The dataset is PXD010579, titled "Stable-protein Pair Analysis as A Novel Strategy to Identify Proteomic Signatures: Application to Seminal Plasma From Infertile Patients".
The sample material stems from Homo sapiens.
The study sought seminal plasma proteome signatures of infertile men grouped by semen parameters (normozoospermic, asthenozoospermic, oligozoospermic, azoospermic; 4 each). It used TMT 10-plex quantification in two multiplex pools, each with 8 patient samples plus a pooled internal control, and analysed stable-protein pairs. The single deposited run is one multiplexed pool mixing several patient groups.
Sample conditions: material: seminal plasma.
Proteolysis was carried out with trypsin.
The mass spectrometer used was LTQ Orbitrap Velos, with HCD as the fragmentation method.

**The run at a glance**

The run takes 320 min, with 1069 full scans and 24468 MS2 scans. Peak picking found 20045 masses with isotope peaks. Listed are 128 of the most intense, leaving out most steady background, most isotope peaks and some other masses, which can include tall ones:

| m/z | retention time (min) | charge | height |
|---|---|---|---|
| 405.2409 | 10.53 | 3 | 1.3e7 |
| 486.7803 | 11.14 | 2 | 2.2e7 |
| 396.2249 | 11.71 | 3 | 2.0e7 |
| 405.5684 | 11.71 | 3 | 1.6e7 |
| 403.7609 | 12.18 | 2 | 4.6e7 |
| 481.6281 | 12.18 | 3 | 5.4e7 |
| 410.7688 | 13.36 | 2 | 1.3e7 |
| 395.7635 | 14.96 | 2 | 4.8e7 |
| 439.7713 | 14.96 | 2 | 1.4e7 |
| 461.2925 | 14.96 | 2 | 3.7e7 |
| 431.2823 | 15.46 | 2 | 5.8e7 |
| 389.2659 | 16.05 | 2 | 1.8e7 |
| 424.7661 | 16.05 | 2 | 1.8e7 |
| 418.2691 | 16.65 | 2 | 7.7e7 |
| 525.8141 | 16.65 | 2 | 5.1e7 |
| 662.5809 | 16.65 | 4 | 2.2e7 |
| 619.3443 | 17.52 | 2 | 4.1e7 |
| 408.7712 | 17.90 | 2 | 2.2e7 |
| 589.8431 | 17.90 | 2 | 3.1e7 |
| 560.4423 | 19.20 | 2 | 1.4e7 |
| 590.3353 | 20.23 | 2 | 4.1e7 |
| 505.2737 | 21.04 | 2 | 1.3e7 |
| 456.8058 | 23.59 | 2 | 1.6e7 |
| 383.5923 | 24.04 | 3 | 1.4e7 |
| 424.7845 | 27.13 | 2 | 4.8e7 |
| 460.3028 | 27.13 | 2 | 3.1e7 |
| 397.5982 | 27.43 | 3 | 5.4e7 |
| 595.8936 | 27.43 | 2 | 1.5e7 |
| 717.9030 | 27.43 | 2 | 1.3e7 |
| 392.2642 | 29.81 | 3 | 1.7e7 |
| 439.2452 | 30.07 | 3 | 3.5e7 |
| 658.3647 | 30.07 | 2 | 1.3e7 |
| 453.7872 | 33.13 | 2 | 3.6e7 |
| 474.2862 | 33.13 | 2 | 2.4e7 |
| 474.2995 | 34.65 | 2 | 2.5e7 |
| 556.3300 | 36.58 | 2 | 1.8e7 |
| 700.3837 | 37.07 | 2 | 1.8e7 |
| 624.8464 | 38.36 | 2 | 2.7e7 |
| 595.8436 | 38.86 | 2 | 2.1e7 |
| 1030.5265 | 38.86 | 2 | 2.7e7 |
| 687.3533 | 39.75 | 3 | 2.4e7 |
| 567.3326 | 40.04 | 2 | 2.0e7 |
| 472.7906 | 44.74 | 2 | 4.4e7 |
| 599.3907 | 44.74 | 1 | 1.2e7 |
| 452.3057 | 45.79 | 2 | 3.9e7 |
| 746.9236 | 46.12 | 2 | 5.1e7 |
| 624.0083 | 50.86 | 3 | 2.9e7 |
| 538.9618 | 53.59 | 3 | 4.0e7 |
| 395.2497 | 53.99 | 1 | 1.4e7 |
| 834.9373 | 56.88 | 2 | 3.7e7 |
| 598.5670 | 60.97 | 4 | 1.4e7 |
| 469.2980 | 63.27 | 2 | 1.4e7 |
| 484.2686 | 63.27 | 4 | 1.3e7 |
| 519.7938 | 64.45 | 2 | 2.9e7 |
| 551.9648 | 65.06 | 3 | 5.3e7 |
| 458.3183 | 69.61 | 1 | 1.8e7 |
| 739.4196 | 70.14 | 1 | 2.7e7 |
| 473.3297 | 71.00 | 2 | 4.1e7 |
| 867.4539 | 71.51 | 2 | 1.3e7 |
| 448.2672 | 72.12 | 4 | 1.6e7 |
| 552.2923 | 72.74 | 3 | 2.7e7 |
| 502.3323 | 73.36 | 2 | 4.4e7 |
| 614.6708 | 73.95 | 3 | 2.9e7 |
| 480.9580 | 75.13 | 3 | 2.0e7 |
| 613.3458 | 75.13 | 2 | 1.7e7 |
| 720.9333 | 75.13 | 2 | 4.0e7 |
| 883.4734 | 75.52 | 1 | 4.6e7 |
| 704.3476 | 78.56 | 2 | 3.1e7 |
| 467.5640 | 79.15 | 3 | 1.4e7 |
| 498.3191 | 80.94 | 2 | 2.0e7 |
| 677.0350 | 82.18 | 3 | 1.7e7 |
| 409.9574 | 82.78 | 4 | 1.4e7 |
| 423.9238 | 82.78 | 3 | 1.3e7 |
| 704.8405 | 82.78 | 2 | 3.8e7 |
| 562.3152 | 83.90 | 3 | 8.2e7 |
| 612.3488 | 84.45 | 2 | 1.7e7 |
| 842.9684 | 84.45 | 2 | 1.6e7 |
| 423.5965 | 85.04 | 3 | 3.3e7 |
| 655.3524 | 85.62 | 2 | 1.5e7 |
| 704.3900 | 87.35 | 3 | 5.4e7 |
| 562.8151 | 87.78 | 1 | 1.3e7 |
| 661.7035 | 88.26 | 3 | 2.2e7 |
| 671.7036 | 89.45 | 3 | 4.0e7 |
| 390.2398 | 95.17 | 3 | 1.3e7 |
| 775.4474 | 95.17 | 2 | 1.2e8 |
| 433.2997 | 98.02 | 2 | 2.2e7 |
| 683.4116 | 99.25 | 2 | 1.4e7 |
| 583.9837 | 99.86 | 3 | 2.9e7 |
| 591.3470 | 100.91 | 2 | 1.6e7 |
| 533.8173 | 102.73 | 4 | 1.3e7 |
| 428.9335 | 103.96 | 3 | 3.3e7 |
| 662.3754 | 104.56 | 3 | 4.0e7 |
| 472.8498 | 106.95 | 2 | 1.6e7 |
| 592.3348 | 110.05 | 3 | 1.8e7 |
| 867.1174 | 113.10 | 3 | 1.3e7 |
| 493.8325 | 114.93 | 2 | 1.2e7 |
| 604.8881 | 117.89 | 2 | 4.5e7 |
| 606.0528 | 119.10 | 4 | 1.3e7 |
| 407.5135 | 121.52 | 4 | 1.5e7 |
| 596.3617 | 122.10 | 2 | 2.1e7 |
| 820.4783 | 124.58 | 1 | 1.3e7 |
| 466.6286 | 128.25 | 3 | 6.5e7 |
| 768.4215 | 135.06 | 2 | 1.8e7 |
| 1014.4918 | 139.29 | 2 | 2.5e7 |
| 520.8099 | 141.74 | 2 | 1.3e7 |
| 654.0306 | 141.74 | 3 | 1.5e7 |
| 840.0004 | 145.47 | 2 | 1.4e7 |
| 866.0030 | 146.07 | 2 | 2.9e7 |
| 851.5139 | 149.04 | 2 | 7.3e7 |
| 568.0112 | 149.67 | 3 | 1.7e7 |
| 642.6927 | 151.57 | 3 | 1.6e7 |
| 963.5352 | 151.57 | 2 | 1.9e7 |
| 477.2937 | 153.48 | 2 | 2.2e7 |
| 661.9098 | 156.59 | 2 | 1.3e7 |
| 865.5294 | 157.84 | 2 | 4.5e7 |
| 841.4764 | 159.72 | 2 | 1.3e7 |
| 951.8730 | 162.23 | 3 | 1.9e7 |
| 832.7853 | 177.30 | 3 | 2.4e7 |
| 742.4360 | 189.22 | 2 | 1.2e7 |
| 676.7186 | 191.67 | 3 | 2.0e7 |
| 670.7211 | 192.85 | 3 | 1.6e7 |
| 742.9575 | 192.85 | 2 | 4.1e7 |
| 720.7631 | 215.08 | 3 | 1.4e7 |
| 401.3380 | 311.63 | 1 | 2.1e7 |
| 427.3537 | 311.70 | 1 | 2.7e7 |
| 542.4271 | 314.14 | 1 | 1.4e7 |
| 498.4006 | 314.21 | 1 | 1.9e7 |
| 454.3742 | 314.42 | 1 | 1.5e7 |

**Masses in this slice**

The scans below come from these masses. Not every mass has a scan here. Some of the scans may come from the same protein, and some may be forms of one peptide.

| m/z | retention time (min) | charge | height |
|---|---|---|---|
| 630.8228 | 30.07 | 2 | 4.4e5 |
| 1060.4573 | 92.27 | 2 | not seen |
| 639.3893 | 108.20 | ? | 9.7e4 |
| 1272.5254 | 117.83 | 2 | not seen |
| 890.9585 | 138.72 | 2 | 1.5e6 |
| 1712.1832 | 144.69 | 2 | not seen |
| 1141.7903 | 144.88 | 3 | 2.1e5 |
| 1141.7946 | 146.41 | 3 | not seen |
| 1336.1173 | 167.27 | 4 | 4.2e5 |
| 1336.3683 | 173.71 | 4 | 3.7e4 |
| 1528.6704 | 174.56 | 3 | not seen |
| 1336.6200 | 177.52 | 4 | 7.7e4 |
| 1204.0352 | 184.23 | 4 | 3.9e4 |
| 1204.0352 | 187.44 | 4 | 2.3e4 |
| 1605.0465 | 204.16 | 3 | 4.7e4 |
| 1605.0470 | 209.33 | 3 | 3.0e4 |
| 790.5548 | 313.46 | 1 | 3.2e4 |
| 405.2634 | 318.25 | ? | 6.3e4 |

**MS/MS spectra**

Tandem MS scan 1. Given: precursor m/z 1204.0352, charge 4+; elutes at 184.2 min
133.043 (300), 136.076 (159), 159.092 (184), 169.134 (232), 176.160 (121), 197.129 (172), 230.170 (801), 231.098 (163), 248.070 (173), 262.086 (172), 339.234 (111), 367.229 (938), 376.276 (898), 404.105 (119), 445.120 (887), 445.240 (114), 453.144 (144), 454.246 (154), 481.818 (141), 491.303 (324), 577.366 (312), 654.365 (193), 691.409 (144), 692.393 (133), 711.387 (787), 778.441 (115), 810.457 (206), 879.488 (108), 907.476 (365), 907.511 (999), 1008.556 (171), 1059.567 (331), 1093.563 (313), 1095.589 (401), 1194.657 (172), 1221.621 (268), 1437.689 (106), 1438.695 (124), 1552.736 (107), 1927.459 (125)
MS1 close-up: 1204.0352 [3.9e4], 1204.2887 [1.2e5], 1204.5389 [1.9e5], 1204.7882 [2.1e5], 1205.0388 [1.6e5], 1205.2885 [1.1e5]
Fragment matches: 907.511 = y6, 367.229 = b1, 376.276 = y1, 230.170 = cleaved tag, 711.387 = y4, 1095.589 = y8, 907.476 = b6, 491.303 = y2, 1093.563 = b7, 577.366 = b3, 133.043 = imm(C(cam)), 1221.621 = b8, 169.134 = int(PV-CO), 810.457 = y5, 654.365 = y3, 159.092 = imm(W), 248.070 = int(SC[Carbamidomethyl]), 197.129 = int(PV), 262.086 = int(TC[Carbamidomethyl]), 1194.657 = y9, 1008.556 = y7, 231.098 = int(ET), 136.076 = imm(Y), 454.246 = b6 2+, 691.409 = b4, 453.144 = int(C[Carbamidomethyl]YE), 1438.695 = b10 iso1, 778.441 = b5, 445.240 = b6-H2O 2+, 339.234 = a1, 879.488 = a6, 1437.689 = b10
Assignment: [TMT6plex]-HPINSEWQTDNC[Carbamidomethyl]ETC[Carbamidomethyl]TC[Carbamidomethyl]YETEISC[Carbamidomethyl]C[Carbamidomethyl]TLVSTPVGYDK[TMT6plex]
Probability: 0.90
Next best: nothing close
Source protein: Beta-microseminoprotein (MSMB, P08118)

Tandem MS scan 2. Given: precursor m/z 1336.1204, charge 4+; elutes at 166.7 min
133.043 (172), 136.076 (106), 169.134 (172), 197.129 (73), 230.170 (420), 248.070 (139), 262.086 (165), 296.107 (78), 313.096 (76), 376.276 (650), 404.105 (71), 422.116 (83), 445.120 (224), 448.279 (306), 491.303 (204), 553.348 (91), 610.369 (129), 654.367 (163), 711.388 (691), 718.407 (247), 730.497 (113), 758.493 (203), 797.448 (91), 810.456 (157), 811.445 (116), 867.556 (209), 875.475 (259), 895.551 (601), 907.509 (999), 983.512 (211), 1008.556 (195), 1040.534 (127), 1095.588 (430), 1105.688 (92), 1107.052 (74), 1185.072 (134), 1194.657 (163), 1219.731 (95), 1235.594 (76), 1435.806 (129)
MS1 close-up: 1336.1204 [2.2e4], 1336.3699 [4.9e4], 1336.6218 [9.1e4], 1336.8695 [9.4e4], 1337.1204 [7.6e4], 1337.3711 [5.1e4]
Against scan 1, the neutral mass is about 528.34 Da heavier. Recurring here: that scan's y2, y3, y4, y5, y6, y7, y8 and y9. Moved by the same mass, divided by the ion's charge: that scan's b1 to 895.551 (b4 here), b3 to 1105.688 (b6 here), b4 to 1219.731 (b7 here), b6 to 1435.806 (b9 here), b6 2+ to 718.407 (b9 2+ here).
Fragment matches: 907.509 = y6, 711.388 = y4, 376.276 = y1, 895.551 = b4, 1095.588 = y8, 230.170 = cleaved tag, 448.279 = b4 2+, 875.475 = b11 2+, 718.407 = b9 2+, 983.512 = b13 2+, 867.556 = a4, 491.303 = y2, 758.493 = b3, 1008.556 = y7, 169.134 = int(PV-CO), 133.043 = imm(C(cam)), 262.086 = int(TC[Carbamidomethyl]), 654.367 = y3, 1194.657 = y9, 810.456 = y5, 248.070 = int(SC[Carbamidomethyl]), 1185.072 = b16 2+, 1435.806 = b9, 610.369 = b7 2+, 1040.534 = b14 2+, 811.445 = b10 2+, 730.497 = a3, 136.076 = imm(Y), 1219.731 = b7, 1105.688 = b6, 553.348 = b6 2+, 422.116 = int(C[Carbamidomethyl]TC[Carbamidomethyl]), 1235.594 = b17 2+, 197.129 = int(PV), 404.105 = int(C[Carbamidomethyl]TC[Carbamidomethyl]-H2O)
Assignment: [TMT6plex]-GNK[TMT6plex]HPINSEWQTDNC[Carbamidomethyl]ETC[Carbamidomethyl]TC[Carbamidomethyl]YETEISC[Carbamidomethyl]C[Carbamidomethyl]TLVSTPVGYDK[TMT6plex]
Probability: 0.99
Next best: nothing close
Source protein: Beta-microseminoprotein (MSMB, P08118)

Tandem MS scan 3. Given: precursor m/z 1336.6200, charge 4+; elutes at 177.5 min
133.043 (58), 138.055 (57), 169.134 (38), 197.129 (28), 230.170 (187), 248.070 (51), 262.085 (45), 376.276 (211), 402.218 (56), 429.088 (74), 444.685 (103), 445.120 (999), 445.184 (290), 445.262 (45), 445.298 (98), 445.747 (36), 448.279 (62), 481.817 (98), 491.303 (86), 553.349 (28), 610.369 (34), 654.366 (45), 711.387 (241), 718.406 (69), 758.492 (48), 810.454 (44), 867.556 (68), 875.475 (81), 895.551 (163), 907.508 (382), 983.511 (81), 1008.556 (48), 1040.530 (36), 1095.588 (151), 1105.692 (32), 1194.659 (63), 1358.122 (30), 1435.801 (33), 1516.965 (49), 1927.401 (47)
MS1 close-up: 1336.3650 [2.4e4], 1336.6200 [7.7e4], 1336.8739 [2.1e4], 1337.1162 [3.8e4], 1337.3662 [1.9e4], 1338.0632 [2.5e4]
Fragment matches: 907.508 = y6, 711.387 = y4, 376.276 = y1, 230.170 = cleaved tag, 895.551 = b4, 1095.588 = y8, 491.303 = y2, 875.475 = b11 2+, 983.511 = b13 2+, 718.406 = b9 2+, 867.556 = a4, 1194.659 = y9, 448.279 = b4 2+, 133.043 = imm(C(cam)), 248.070 = int(SC[Carbamidomethyl]), 1008.556 = y7, 758.492 = b3, 262.085 = int(TC[Carbamidomethyl]), 654.366 = y3, 810.454 = y5, 169.134 = int(PV-CO), 1040.530 = b14 2+, 445.747 = y6-NH3 2+, 610.369 = b7 2+, 1435.801 = b9, 1105.692 = b6, 553.349 = b6 2+, 197.129 = int(PV)
Assignment: [TMT6plex]-GNK[TMT6plex]HPINSEWQTDNC[Carbamidomethyl]ETC[Carbamidomethyl]TC[Carbamidomethyl]YETEISC[Carbamidomethyl]C[Carbamidomethyl]TLVSTPVGYDK[TMT6plex] with an M+2 precursor
Probability: 0.90
Next best: nothing close
Source protein: Beta-microseminoprotein (MSMB, P08118)

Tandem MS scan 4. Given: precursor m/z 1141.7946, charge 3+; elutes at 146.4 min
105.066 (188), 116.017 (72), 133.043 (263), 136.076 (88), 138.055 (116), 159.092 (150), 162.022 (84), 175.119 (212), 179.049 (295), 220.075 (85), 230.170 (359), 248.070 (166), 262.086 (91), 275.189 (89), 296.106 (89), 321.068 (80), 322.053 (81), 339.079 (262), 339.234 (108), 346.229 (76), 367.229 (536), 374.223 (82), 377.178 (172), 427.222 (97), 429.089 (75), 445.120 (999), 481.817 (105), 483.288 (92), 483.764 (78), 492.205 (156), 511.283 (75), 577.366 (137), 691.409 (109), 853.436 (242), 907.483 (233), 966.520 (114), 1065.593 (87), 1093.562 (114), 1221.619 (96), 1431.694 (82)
Relative to scan 1, this peptide measures about 1389.75 Da lighter. The peaks in common include scan 1's b1, b3, b4, b6, b7 and b8.
Fragment matches: 367.229 = b1, 230.170 = cleaved tag, 179.049 = y1, 133.043 = imm(C(cam)), 339.079 = y2, 907.483 = b6, 159.092 = imm(W), 577.366 = b3, 1093.562 = b7, 691.409 = b4, 339.234 = a1, 1221.619 = b8, 136.076 = imm(Y), 321.068 = y2-H2O
Assignment: [TMT6plex]-HPINSEWQTDNC[Carbamidomethyl]ETC[Carbamidomethyl]TC[Carbamidomethyl]YETEISC[Carbamidomethyl]C[Carbamidomethyl]
Probability: 0.90
Next best: nothing close
Source protein: Beta-microseminoprotein (MSMB, P08118)

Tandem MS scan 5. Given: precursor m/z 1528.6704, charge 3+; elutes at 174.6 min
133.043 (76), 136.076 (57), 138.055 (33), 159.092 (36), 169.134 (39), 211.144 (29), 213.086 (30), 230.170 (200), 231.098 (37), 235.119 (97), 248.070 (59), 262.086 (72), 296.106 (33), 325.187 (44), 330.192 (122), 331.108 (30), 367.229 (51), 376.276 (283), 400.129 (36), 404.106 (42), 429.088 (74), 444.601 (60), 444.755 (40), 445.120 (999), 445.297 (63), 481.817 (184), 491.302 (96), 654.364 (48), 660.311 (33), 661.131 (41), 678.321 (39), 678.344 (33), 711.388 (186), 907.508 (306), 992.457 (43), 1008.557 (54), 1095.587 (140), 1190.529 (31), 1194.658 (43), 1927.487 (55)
Against scan 1, the neutral mass is about 229.12 Da lighter. Recurring here: scan 1's y1, y2, y3, y4, y6, y7, y8 and y9.
Fragment matches: 907.508 = y6, 376.276 = y1, 230.170 = cleaved tag, 711.388 = y4, 1095.587 = y8, 330.192 = b3-H2O, 235.119 = b2, 491.302 = y2, 133.043 = imm(C(cam)), 262.086 = int(TC[Carbamidomethyl]), 248.070 = int(SC[Carbamidomethyl]), 136.076 = imm(Y), 1008.557 = y7, 654.364 = y3, 325.187 = int(PIN), 992.457 = b8, 1194.658 = y9, 678.321 = b6, 231.098 = int(ET), 159.092 = imm(W), 660.311 = b6-H2O, 1190.529 = b10-H2O, 213.086 = int(ET-H2O), 211.144 = int(PI)
Assignment: HPINSEWQTDNC[Carbamidomethyl]ETC[Carbamidomethyl]TC[Carbamidomethyl]YETEISC[Carbamidomethyl]C[Carbamidomethyl]TLVSTPVGYDK[TMT6plex]
Probability: 0.90
Next best: nothing close
Source protein: Beta-microseminoprotein (MSMB, P08118)

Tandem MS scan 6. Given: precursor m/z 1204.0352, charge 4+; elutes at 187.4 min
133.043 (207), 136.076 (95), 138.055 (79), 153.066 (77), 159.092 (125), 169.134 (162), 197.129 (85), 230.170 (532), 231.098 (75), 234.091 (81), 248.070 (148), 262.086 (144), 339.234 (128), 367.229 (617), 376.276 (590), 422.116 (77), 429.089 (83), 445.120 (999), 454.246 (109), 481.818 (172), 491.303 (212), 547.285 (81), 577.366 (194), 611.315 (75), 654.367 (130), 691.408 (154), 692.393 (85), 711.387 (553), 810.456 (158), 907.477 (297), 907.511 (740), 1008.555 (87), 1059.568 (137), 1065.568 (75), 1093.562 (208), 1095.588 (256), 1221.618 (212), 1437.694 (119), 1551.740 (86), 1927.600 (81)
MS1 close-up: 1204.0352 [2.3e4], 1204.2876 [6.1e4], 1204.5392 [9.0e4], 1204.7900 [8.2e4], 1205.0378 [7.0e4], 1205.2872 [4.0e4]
Same precursor as scan 1, but 3 min later. Recurring here: that scan's y1, y2, y3, y4, y5, y6, y7 and y8.
Fragment matches: 907.511 = y6, 367.229 = b1, 376.276 = y1, 711.387 = y4, 230.170 = cleaved tag, 907.477 = b6, 1095.588 = y8, 491.303 = y2, 1221.618 = b8, 1093.562 = b7, 133.043 = imm(C(cam)), 577.366 = b3, 169.134 = int(PV-CO), 810.456 = y5, 691.408 = b4, 248.070 = int(SC[Carbamidomethyl]), 262.086 = int(TC[Carbamidomethyl]), 654.367 = y3, 339.234 = a1, 159.092 = imm(W), 1437.694 = b10, 454.246 = b6 2+, 136.076 = imm(Y), 1008.555 = y7, 1551.740 = b11, 197.129 = int(PV), 234.091 = int(TC[Carbamidomethyl]-CO), 547.285 = b7 2+, 422.116 = int(C[Carbamidomethyl]TC[Carbamidomethyl]), 231.098 = int(ET), 1065.568 = a7, 611.315 = b8 2+
Assignment: [TMT6plex]-HPINSEWQTDNC[Carbamidomethyl]ETC[Carbamidomethyl]TC[Carbamidomethyl]YETEISC[Carbamidomethyl]C[Carbamidomethyl]TLVSTPVGYDK[TMT6plex]
Probability: 0.90
Next best: nothing close
Source protein: Beta-microseminoprotein (MSMB, P08118)

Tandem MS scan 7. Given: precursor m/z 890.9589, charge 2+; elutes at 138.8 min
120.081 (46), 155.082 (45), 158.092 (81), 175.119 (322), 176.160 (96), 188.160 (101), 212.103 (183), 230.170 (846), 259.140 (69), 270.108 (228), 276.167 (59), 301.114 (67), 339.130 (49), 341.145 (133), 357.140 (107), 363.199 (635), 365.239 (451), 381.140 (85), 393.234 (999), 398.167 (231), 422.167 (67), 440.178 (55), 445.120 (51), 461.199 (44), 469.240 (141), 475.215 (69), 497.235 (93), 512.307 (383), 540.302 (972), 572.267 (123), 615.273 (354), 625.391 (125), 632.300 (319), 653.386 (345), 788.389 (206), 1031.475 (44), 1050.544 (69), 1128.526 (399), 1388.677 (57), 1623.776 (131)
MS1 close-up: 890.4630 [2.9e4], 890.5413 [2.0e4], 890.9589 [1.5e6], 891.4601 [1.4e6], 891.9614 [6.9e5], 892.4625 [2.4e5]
Fragment matches: 393.234 = b1, 540.302 = b2, 230.170 = cleaved tag, 363.199 = y3, 365.239 = a1, 1128.526 = y11, 512.307 = a2, 615.273 = y6-NH3, 653.386 = b3, 175.119 = y1, 632.300 = y6, 398.167 = int(PNEG), 270.108 = int(PGD), 788.389 = y8, 212.103 = int(PN), 341.145 = int(PNE), 625.391 = a3, 357.140 = int(PGDS), 497.235 = int(PNEGV), 158.092 = y1-NH3, 1050.544 = b7, 259.140 = y2-NH3, 301.114 = int(NEG), 276.167 = y2, 1388.677 = y13, 120.081 = imm(F), 155.082 = int(PG), 461.199 = y4-NH3, 1031.475 = y10
Assignment: [TMT6plex]-YFIPNEGVPGDSTR
Probability: 0.99
Next best: nothing close
Source protein: Beta-microseminoprotein (MSMB, P08118)

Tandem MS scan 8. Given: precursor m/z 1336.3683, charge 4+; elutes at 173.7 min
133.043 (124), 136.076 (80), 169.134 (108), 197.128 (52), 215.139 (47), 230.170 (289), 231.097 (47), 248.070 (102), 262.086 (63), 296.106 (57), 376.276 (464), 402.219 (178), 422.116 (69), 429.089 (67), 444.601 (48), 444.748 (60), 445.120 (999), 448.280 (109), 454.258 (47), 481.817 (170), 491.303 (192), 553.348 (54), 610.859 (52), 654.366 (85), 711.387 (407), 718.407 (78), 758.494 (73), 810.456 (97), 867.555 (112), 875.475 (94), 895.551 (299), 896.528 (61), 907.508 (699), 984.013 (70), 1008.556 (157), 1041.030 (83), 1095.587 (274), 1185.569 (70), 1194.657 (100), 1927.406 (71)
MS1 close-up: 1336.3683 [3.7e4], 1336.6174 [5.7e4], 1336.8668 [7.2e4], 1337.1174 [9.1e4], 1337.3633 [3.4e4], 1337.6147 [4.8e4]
Fragment matches: 907.508 = y6, 376.276 = y1, 711.387 = y4, 895.551 = b4, 230.170 = cleaved tag, 1095.587 = y8, 491.303 = y2, 1008.556 = y7, 133.043 = imm(C(cam)), 867.555 = a4, 448.280 = b4 2+, 169.134 = int(PV-CO), 248.070 = int(SC[Carbamidomethyl]), 1194.657 = y9, 810.456 = y5, 875.475 = b11 2+, 654.366 = y3, 136.076 = imm(Y), 718.407 = b9 2+, 758.494 = b3, 422.116 = int(C[Carbamidomethyl]TC[Carbamidomethyl]), 262.086 = int(TC[Carbamidomethyl]), 553.348 = b6 2+, 197.128 = int(PV), 215.139 = int(TL), 454.258 = y6 2+, 231.097 = int(ET)
Assignment: [TMT6plex]-GNK[TMT6plex]HPINSEWQTDNC[Carbamidomethyl]ETC[Carbamidomethyl]TC[Carbamidomethyl]YETEISC[Carbamidomethyl]C[Carbamidomethyl]TLVSTPVGYDK[TMT6plex] with an M+1 precursor
Probability: 0.60
Next best: [TMT6plex]-GNK[TMT6plex]HPINSEWQTDN[Deamidated]C[Carbamidomethyl]ETC[Carbamidomethyl]TC[Carbamidomethyl]YETEISC[Carbamidomethyl]C[Carbamidomethyl]TLVSTPVGYDK[TMT6plex] (confidence 0.20)
Source protein: Beta-microseminoprotein (MSMB, P08118), if the peptide is right

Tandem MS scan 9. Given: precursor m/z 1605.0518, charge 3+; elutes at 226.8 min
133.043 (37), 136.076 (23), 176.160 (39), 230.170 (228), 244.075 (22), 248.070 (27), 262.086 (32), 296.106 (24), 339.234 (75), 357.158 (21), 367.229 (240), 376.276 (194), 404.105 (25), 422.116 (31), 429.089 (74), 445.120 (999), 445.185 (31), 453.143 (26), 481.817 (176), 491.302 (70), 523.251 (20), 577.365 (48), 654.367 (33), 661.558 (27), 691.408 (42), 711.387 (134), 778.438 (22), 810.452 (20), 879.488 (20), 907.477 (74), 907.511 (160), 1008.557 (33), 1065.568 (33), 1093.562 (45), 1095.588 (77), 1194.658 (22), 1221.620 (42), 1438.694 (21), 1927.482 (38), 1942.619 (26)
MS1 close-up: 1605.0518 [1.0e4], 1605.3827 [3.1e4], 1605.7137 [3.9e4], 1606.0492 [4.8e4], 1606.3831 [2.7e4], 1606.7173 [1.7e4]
Same neutral mass as scan 1, at another charge, but 43 min later. Recurring here: that scan's y2, y3, y4, y5, y6, y7, y8 and y9.
Fragment matches: 367.229 = b1, 230.170 = cleaved tag, 376.276 = y1, 907.511 = y6, 711.387 = y4, 1095.588 = y8, 339.234 = a1, 907.477 = b6, 491.302 = y2, 577.365 = b3, 1093.562 = b7, 691.408 = b4, 1221.620 = b8, 133.043 = imm(C(cam)), 1008.557 = y7, 1065.568 = a7, 654.367 = y3, 262.086 = int(TC[Carbamidomethyl]), 422.116 = int(C[Carbamidomethyl]TC[Carbamidomethyl]), 248.070 = int(SC[Carbamidomethyl]), 453.143 = int(C[Carbamidomethyl]YE), 404.105 = int(C[Carbamidomethyl]TC[Carbamidomethyl]-H2O), 136.076 = imm(Y), 778.438 = b5, 1194.658 = y9, 244.075 = int(TC[Carbamidomethyl]-H2O), 879.488 = a6, 810.452 = y5
Assignment: [TMT6plex]-HPINSEWQTDNC[Carbamidomethyl]ETC[Carbamidomethyl]TC[Carbamidomethyl]YETEISC[Carbamidomethyl]C[Carbamidomethyl]TLVSTPVGYDK[TMT6plex]
Probability: 0.90
Next best: nothing close
Source protein: Beta-microseminoprotein (MSMB, P08118)

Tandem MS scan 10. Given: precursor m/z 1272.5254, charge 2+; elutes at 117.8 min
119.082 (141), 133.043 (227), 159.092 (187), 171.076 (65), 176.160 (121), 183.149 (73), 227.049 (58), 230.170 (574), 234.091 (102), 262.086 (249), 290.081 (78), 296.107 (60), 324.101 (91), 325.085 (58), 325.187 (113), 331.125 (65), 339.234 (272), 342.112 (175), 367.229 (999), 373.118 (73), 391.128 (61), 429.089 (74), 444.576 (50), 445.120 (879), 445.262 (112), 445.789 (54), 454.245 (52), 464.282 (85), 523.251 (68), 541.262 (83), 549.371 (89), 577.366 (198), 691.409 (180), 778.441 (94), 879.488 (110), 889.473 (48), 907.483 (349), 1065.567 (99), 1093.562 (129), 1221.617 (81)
Relative to scan 4, the neutral mass is about 879.33 Da lighter. Recurring here: scan 4's b1, b3, b4, b6, b7 and b8.
Fragment matches: 367.229 = b1, 230.170 = cleaved tag, 907.483 = b6, 339.234 = a1, 262.086 = int(TC[Carbamidomethyl]), 133.043 = imm(C(cam)), 577.366 = b3, 159.092 = imm(W), 691.409 = b4, 342.112 = y2, 1093.562 = b7, 325.187 = int(PIN), 879.488 = a6, 234.091 = int(TC[Carbamidomethyl]-CO), 1065.567 = a7, 778.441 = b5, 324.101 = y2-H2O, 549.371 = a3, 464.282 = b2, 541.262 = int(PINSE), 1221.617 = b8, 290.081 = int(C[Carbamidomethyl]E), 373.118 = int(C[Carbamidomethyl]ET-H2O), 331.125 = int(NSE), 391.128 = int(C[Carbamidomethyl]ET), 889.473 = b6-H2O
Assignment: [TMT6plex]-HPINSEWQTDNC[Carbamidomethyl]ETC[Carbamidomethyl]TC[Carbamidomethyl]Y
Probability: 0.99
Next best: nothing close
Source protein: Beta-microseminoprotein (MSMB, P08118)

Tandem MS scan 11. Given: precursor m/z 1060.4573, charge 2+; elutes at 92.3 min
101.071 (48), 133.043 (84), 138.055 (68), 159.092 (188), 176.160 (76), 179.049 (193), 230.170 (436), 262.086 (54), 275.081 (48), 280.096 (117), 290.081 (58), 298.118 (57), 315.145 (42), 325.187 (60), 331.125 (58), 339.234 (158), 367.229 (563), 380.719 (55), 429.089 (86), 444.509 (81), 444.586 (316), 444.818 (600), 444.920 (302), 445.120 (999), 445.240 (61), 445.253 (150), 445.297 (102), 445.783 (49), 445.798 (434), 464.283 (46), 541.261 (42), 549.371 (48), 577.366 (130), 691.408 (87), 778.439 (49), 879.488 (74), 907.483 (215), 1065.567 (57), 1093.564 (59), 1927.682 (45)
Compared with scan 10, the neutral mass is about 424.14 Da lighter. Recurring here: that scan's b1, b2, b3, b4, b5, b6 and b7.
Fragment matches: 367.229 = b1, 230.170 = cleaved tag, 907.483 = b6, 179.049 = y1, 159.092 = imm(W), 339.234 = a1, 577.366 = b3, 280.096 = y2, 691.408 = b4, 133.043 = imm(C(cam)), 879.488 = a6, 325.187 = int(PIN), 1093.564 = b7, 331.125 = int(NSE), 1065.567 = a7, 262.086 = y2-H2O, 778.439 = b5, 549.371 = a3, 101.071 = imm(Q), 464.283 = b2, 541.261 = int(PINSE)
Assignment: [TMT6plex]-HPINSEWQTDNC[Carbamidomethyl]ETC[Carbamidomethyl]
Probability: 0.99
Next best: nothing close
Source protein: Beta-microseminoprotein (MSMB, P08118)

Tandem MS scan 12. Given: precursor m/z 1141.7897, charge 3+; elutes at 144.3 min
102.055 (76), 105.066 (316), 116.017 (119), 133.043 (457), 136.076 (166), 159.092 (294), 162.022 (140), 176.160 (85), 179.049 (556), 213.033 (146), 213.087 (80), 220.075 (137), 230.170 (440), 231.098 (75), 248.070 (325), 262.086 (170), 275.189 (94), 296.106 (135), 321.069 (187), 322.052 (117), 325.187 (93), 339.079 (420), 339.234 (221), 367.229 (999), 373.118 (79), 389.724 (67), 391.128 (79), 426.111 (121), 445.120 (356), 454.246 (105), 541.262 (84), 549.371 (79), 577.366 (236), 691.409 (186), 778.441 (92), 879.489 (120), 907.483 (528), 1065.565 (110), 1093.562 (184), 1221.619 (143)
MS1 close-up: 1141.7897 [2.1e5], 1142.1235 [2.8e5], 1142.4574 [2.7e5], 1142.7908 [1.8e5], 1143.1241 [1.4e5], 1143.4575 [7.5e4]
The same precursor as scan 4, but 2 min earlier. Shared peaks include that scan's b1, b3, b4, b6, b7, b8, y1 and y2.
Fragment matches: 367.229 = b1, 179.049 = y1, 907.483 = b6, 133.043 = imm(C(cam)), 230.170 = cleaved tag, 339.079 = y2, 248.070 = int(SC[Carbamidomethyl]), 159.092 = imm(W), 577.366 = b3, 339.234 = a1, 321.069 = y2-H2O, 691.409 = b4, 1093.562 = b7, 262.086 = int(TC[Carbamidomethyl]), 136.076 = imm(Y), 1221.619 = b8, 220.075 = int(SC[Carbamidomethyl]-CO), 426.111 = y3, 879.489 = a6, 1065.565 = a7, 454.246 = b6 2+, 325.187 = int(PIN), 778.441 = b5, 541.262 = int(PINSE), 213.087 = int(ET-H2O), 549.371 = a3, 391.128 = int(C[Carbamidomethyl]ET), 373.118 = int(C[Carbamidomethyl]ET-H2O), 102.055 = imm(E), 231.098 = int(ET), 389.724 = b5 2+
Assignment: [TMT6plex]-HPINSEWQTDNC[Carbamidomethyl]ETC[Carbamidomethyl]TC[Carbamidomethyl]YETEISC[Carbamidomethyl]C[Carbamidomethyl]
Probability: 0.90
Next best: nothing close
Source protein: Beta-microseminoprotein (MSMB, P08118)

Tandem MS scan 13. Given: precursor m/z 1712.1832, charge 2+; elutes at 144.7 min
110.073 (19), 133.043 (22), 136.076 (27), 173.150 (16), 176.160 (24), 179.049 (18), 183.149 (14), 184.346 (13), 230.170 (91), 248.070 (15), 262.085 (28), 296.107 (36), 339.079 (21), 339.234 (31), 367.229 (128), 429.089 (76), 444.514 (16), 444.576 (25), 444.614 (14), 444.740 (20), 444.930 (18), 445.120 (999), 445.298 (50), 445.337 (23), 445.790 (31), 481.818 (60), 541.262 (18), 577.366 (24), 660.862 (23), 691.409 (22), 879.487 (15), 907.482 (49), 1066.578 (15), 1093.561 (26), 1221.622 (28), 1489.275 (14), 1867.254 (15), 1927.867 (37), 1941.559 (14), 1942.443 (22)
The same neutral mass as scan 12, at another charge and at about the same time. Shared peaks include that scan's b1, b3, b4, b6, b7, b8, y1 and y2.
Fragment matches: 367.229 = b1, 230.170 = cleaved tag, 907.482 = b6, 339.234 = a1, 1221.622 = b8, 136.076 = imm(Y), 1093.561 = b7, 577.366 = b3, 691.409 = b4, 133.043 = imm(C(cam)), 339.079 = y2, 110.073 = imm(H), 179.049 = y1, 879.487 = a6
Assignment: [TMT6plex]-HPINSEWQTDNC[Carbamidomethyl]ETC[Carbamidomethyl]TC[Carbamidomethyl]YETEISC[Carbamidomethyl]C[Carbamidomethyl]
Probability: 0.90
Next best: nothing close
Source protein: Beta-microseminoprotein (MSMB, P08118)

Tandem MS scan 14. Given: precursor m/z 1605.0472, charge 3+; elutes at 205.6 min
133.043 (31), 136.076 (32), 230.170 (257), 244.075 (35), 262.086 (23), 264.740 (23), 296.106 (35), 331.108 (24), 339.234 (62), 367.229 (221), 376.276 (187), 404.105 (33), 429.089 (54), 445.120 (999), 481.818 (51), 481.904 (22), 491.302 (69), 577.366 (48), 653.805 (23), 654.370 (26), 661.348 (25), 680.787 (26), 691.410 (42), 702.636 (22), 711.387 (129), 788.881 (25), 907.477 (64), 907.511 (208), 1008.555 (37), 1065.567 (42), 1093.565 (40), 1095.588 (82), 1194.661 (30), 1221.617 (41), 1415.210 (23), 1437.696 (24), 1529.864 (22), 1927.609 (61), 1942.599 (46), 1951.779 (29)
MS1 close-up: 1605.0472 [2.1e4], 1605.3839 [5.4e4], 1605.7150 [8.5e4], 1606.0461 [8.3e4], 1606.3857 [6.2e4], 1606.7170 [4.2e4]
The same neutral mass as scan 1, at another charge, but 21 min later. Recurring here: scan 1's y1, y2, y3, y4, y6, y7, y8 and y9.
Fragment matches: 230.170 = cleaved tag, 367.229 = b1, 907.511 = y6, 376.276 = y1, 711.387 = y4, 1095.588 = y8, 491.302 = y2, 907.477 = b6, 339.234 = a1, 577.366 = b3, 691.410 = b4, 1065.567 = a7, 1221.617 = b8, 1093.565 = b7, 1008.555 = y7, 244.075 = int(TC[Carbamidomethyl]-H2O), 136.076 = imm(Y), 133.043 = imm(C(cam)), 1194.661 = y9, 654.370 = y3, 1437.696 = b10, 262.086 = int(TC[Carbamidomethyl])
Assignment: [TMT6plex]-HPINSEWQTDNC[Carbamidomethyl]ETC[Carbamidomethyl]TC[Carbamidomethyl]YETEISC[Carbamidomethyl]C[Carbamidomethyl]TLVSTPVGYDK[TMT6plex]
Probability: 0.90
Next best: nothing close
Source protein: Beta-microseminoprotein (MSMB, P08118)

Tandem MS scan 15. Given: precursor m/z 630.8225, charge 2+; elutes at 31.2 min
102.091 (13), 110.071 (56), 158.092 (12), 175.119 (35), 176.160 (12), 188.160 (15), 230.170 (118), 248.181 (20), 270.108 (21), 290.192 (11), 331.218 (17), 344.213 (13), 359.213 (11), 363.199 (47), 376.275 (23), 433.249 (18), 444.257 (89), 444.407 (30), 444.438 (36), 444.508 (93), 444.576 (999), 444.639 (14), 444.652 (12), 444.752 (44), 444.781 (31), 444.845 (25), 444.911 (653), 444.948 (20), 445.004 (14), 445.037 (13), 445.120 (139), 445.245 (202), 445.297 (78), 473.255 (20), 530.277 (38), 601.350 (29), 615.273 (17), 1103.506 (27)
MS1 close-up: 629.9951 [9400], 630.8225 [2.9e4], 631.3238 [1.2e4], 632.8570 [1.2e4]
Compared with scan 7, this peptide measures about 520.27 Da lighter. Recurring here: that scan's y1 and y3. Moved by the same mass: scan 7's b7 to 530.277 (b3 here).
Fragment matches: 230.170 = cleaved tag, 363.199 = y3, 530.277 = b3, 175.119 = y1, 473.255 = b2, 615.273 = y6-NH3, 344.213 = b1, 158.092 = y1-NH3
Assignment: [TMT6plex]-NEGVPGDSTR
Probability: 0.65
Next best: nothing close
Source protein: Beta-microseminoprotein (MSMB, P08118), if the peptide is right

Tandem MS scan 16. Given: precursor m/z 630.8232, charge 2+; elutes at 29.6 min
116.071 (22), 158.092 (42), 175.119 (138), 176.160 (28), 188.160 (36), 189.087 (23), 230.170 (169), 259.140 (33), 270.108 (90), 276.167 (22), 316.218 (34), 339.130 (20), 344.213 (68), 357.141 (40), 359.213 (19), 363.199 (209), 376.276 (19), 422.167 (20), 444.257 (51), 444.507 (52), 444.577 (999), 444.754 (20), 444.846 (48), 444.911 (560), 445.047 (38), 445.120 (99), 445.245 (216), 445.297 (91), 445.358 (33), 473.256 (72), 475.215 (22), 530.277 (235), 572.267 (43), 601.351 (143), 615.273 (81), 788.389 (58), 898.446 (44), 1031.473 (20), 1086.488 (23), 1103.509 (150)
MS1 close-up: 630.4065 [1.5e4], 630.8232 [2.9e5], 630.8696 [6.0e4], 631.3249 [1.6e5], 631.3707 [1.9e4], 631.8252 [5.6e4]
Relative to scan 7, this peptide measures about 520.27 Da lighter. The peaks in common include scan 7's y1, y2, y3 and y8. Shifted by that mass: scan 7's b7 to 530.277 (b3 here).
Fragment matches: 530.277 = b3, 363.199 = y3, 230.170 = cleaved tag, 175.119 = y1, 270.108 = int(PGD), 615.273 = y6-NH3, 473.256 = b2, 344.213 = b1, 788.389 = y8, 898.446 = b7, 158.092 = y1-NH3, 357.141 = int(PGDS), 316.218 = a1, 259.140 = y2-NH3, 276.167 = y2
Assignment: [TMT6plex]-NEGVPGDSTR
Probability: 0.99
Next best: nothing close
Source protein: Beta-microseminoprotein (MSMB, P08118)

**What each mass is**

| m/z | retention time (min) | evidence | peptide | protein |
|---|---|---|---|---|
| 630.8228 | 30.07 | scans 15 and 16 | [TMT6plex]-NEGVPGDSTR | MSMB |
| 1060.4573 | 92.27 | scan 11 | [TMT6plex]-HPINSEWQTDNC[Carbamidomethyl]ETC[Carbamidomethyl] | MSMB |
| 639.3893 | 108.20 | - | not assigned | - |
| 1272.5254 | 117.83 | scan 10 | [TMT6plex]-HPINSEWQTDNC[Carbamidomethyl]ETC[Carbamidomethyl]TC[Carbamidomethyl]Y | MSMB |
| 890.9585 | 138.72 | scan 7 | [TMT6plex]-YFIPNEGVPGDSTR | MSMB |
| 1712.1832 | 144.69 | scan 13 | [TMT6plex]-HPINSEWQTDNC[Carbamidomethyl]ETC[Carbamidomethyl]TC[Carbamidomethyl]YETEISC[Carbamidomethyl]C[Carbamidomethyl] | MSMB |
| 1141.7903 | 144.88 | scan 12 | [TMT6plex]-HPINSEWQTDNC[Carbamidomethyl]ETC[Carbamidomethyl]TC[Carbamidomethyl]YETEISC[Carbamidomethyl]C[Carbamidomethyl] | MSMB |
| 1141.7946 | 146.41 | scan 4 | [TMT6plex]-HPINSEWQTDNC[Carbamidomethyl]ETC[Carbamidomethyl]TC[Carbamidomethyl]YETEISC[Carbamidomethyl]C[Carbamidomethyl] | MSMB |
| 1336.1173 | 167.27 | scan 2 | [TMT6plex]-GNK[TMT6plex]HPINSEWQTDNC[Carbamidomethyl]ETC[Carbamidomethyl]TC[Carbamidomethyl]YETEISC[Carbamidomethyl]C[Carbamidomethyl]TLVSTPVGYDK[TMT6plex] | MSMB |
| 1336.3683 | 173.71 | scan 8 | [TMT6plex]-GNK[TMT6plex]HPINSEWQTDNC[Carbamidomethyl]ETC[Carbamidomethyl]TC[Carbamidomethyl]YETEISC[Carbamidomethyl]C[Carbamidomethyl]TLVSTPVGYDK[TMT6plex] with an M+1 precursor (uncertain) | MSMB, if the peptide is right |
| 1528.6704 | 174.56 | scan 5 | HPINSEWQTDNC[Carbamidomethyl]ETC[Carbamidomethyl]TC[Carbamidomethyl]YETEISC[Carbamidomethyl]C[Carbamidomethyl]TLVSTPVGYDK[TMT6plex] | MSMB |
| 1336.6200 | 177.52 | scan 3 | [TMT6plex]-GNK[TMT6plex]HPINSEWQTDNC[Carbamidomethyl]ETC[Carbamidomethyl]TC[Carbamidomethyl]YETEISC[Carbamidomethyl]C[Carbamidomethyl]TLVSTPVGYDK[TMT6plex] with an M+2 precursor | MSMB |
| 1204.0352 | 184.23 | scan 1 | [TMT6plex]-HPINSEWQTDNC[Carbamidomethyl]ETC[Carbamidomethyl]TC[Carbamidomethyl]YETEISC[Carbamidomethyl]C[Carbamidomethyl]TLVSTPVGYDK[TMT6plex] | MSMB |
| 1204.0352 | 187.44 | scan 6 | [TMT6plex]-HPINSEWQTDNC[Carbamidomethyl]ETC[Carbamidomethyl]TC[Carbamidomethyl]YETEISC[Carbamidomethyl]C[Carbamidomethyl]TLVSTPVGYDK[TMT6plex] | MSMB |
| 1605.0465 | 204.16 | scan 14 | [TMT6plex]-HPINSEWQTDNC[Carbamidomethyl]ETC[Carbamidomethyl]TC[Carbamidomethyl]YETEISC[Carbamidomethyl]C[Carbamidomethyl]TLVSTPVGYDK[TMT6plex] | MSMB |
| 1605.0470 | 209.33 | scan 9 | [TMT6plex]-HPINSEWQTDNC[Carbamidomethyl]ETC[Carbamidomethyl]TC[Carbamidomethyl]YETEISC[Carbamidomethyl]C[Carbamidomethyl]TLVSTPVGYDK[TMT6plex] | MSMB |
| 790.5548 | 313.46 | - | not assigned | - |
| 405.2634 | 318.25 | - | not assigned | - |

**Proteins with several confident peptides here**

- Scans 1, 2, 3, 4, 5, 6, 7, 9, 10, 11, 12, 13, 14 and 16: 7 peptides of Beta-microseminoprotein (MSMB, P08118). These scans cover residues 23-36 and 43-81 of its 114 residues. Scans 8 and 15 may belong here too.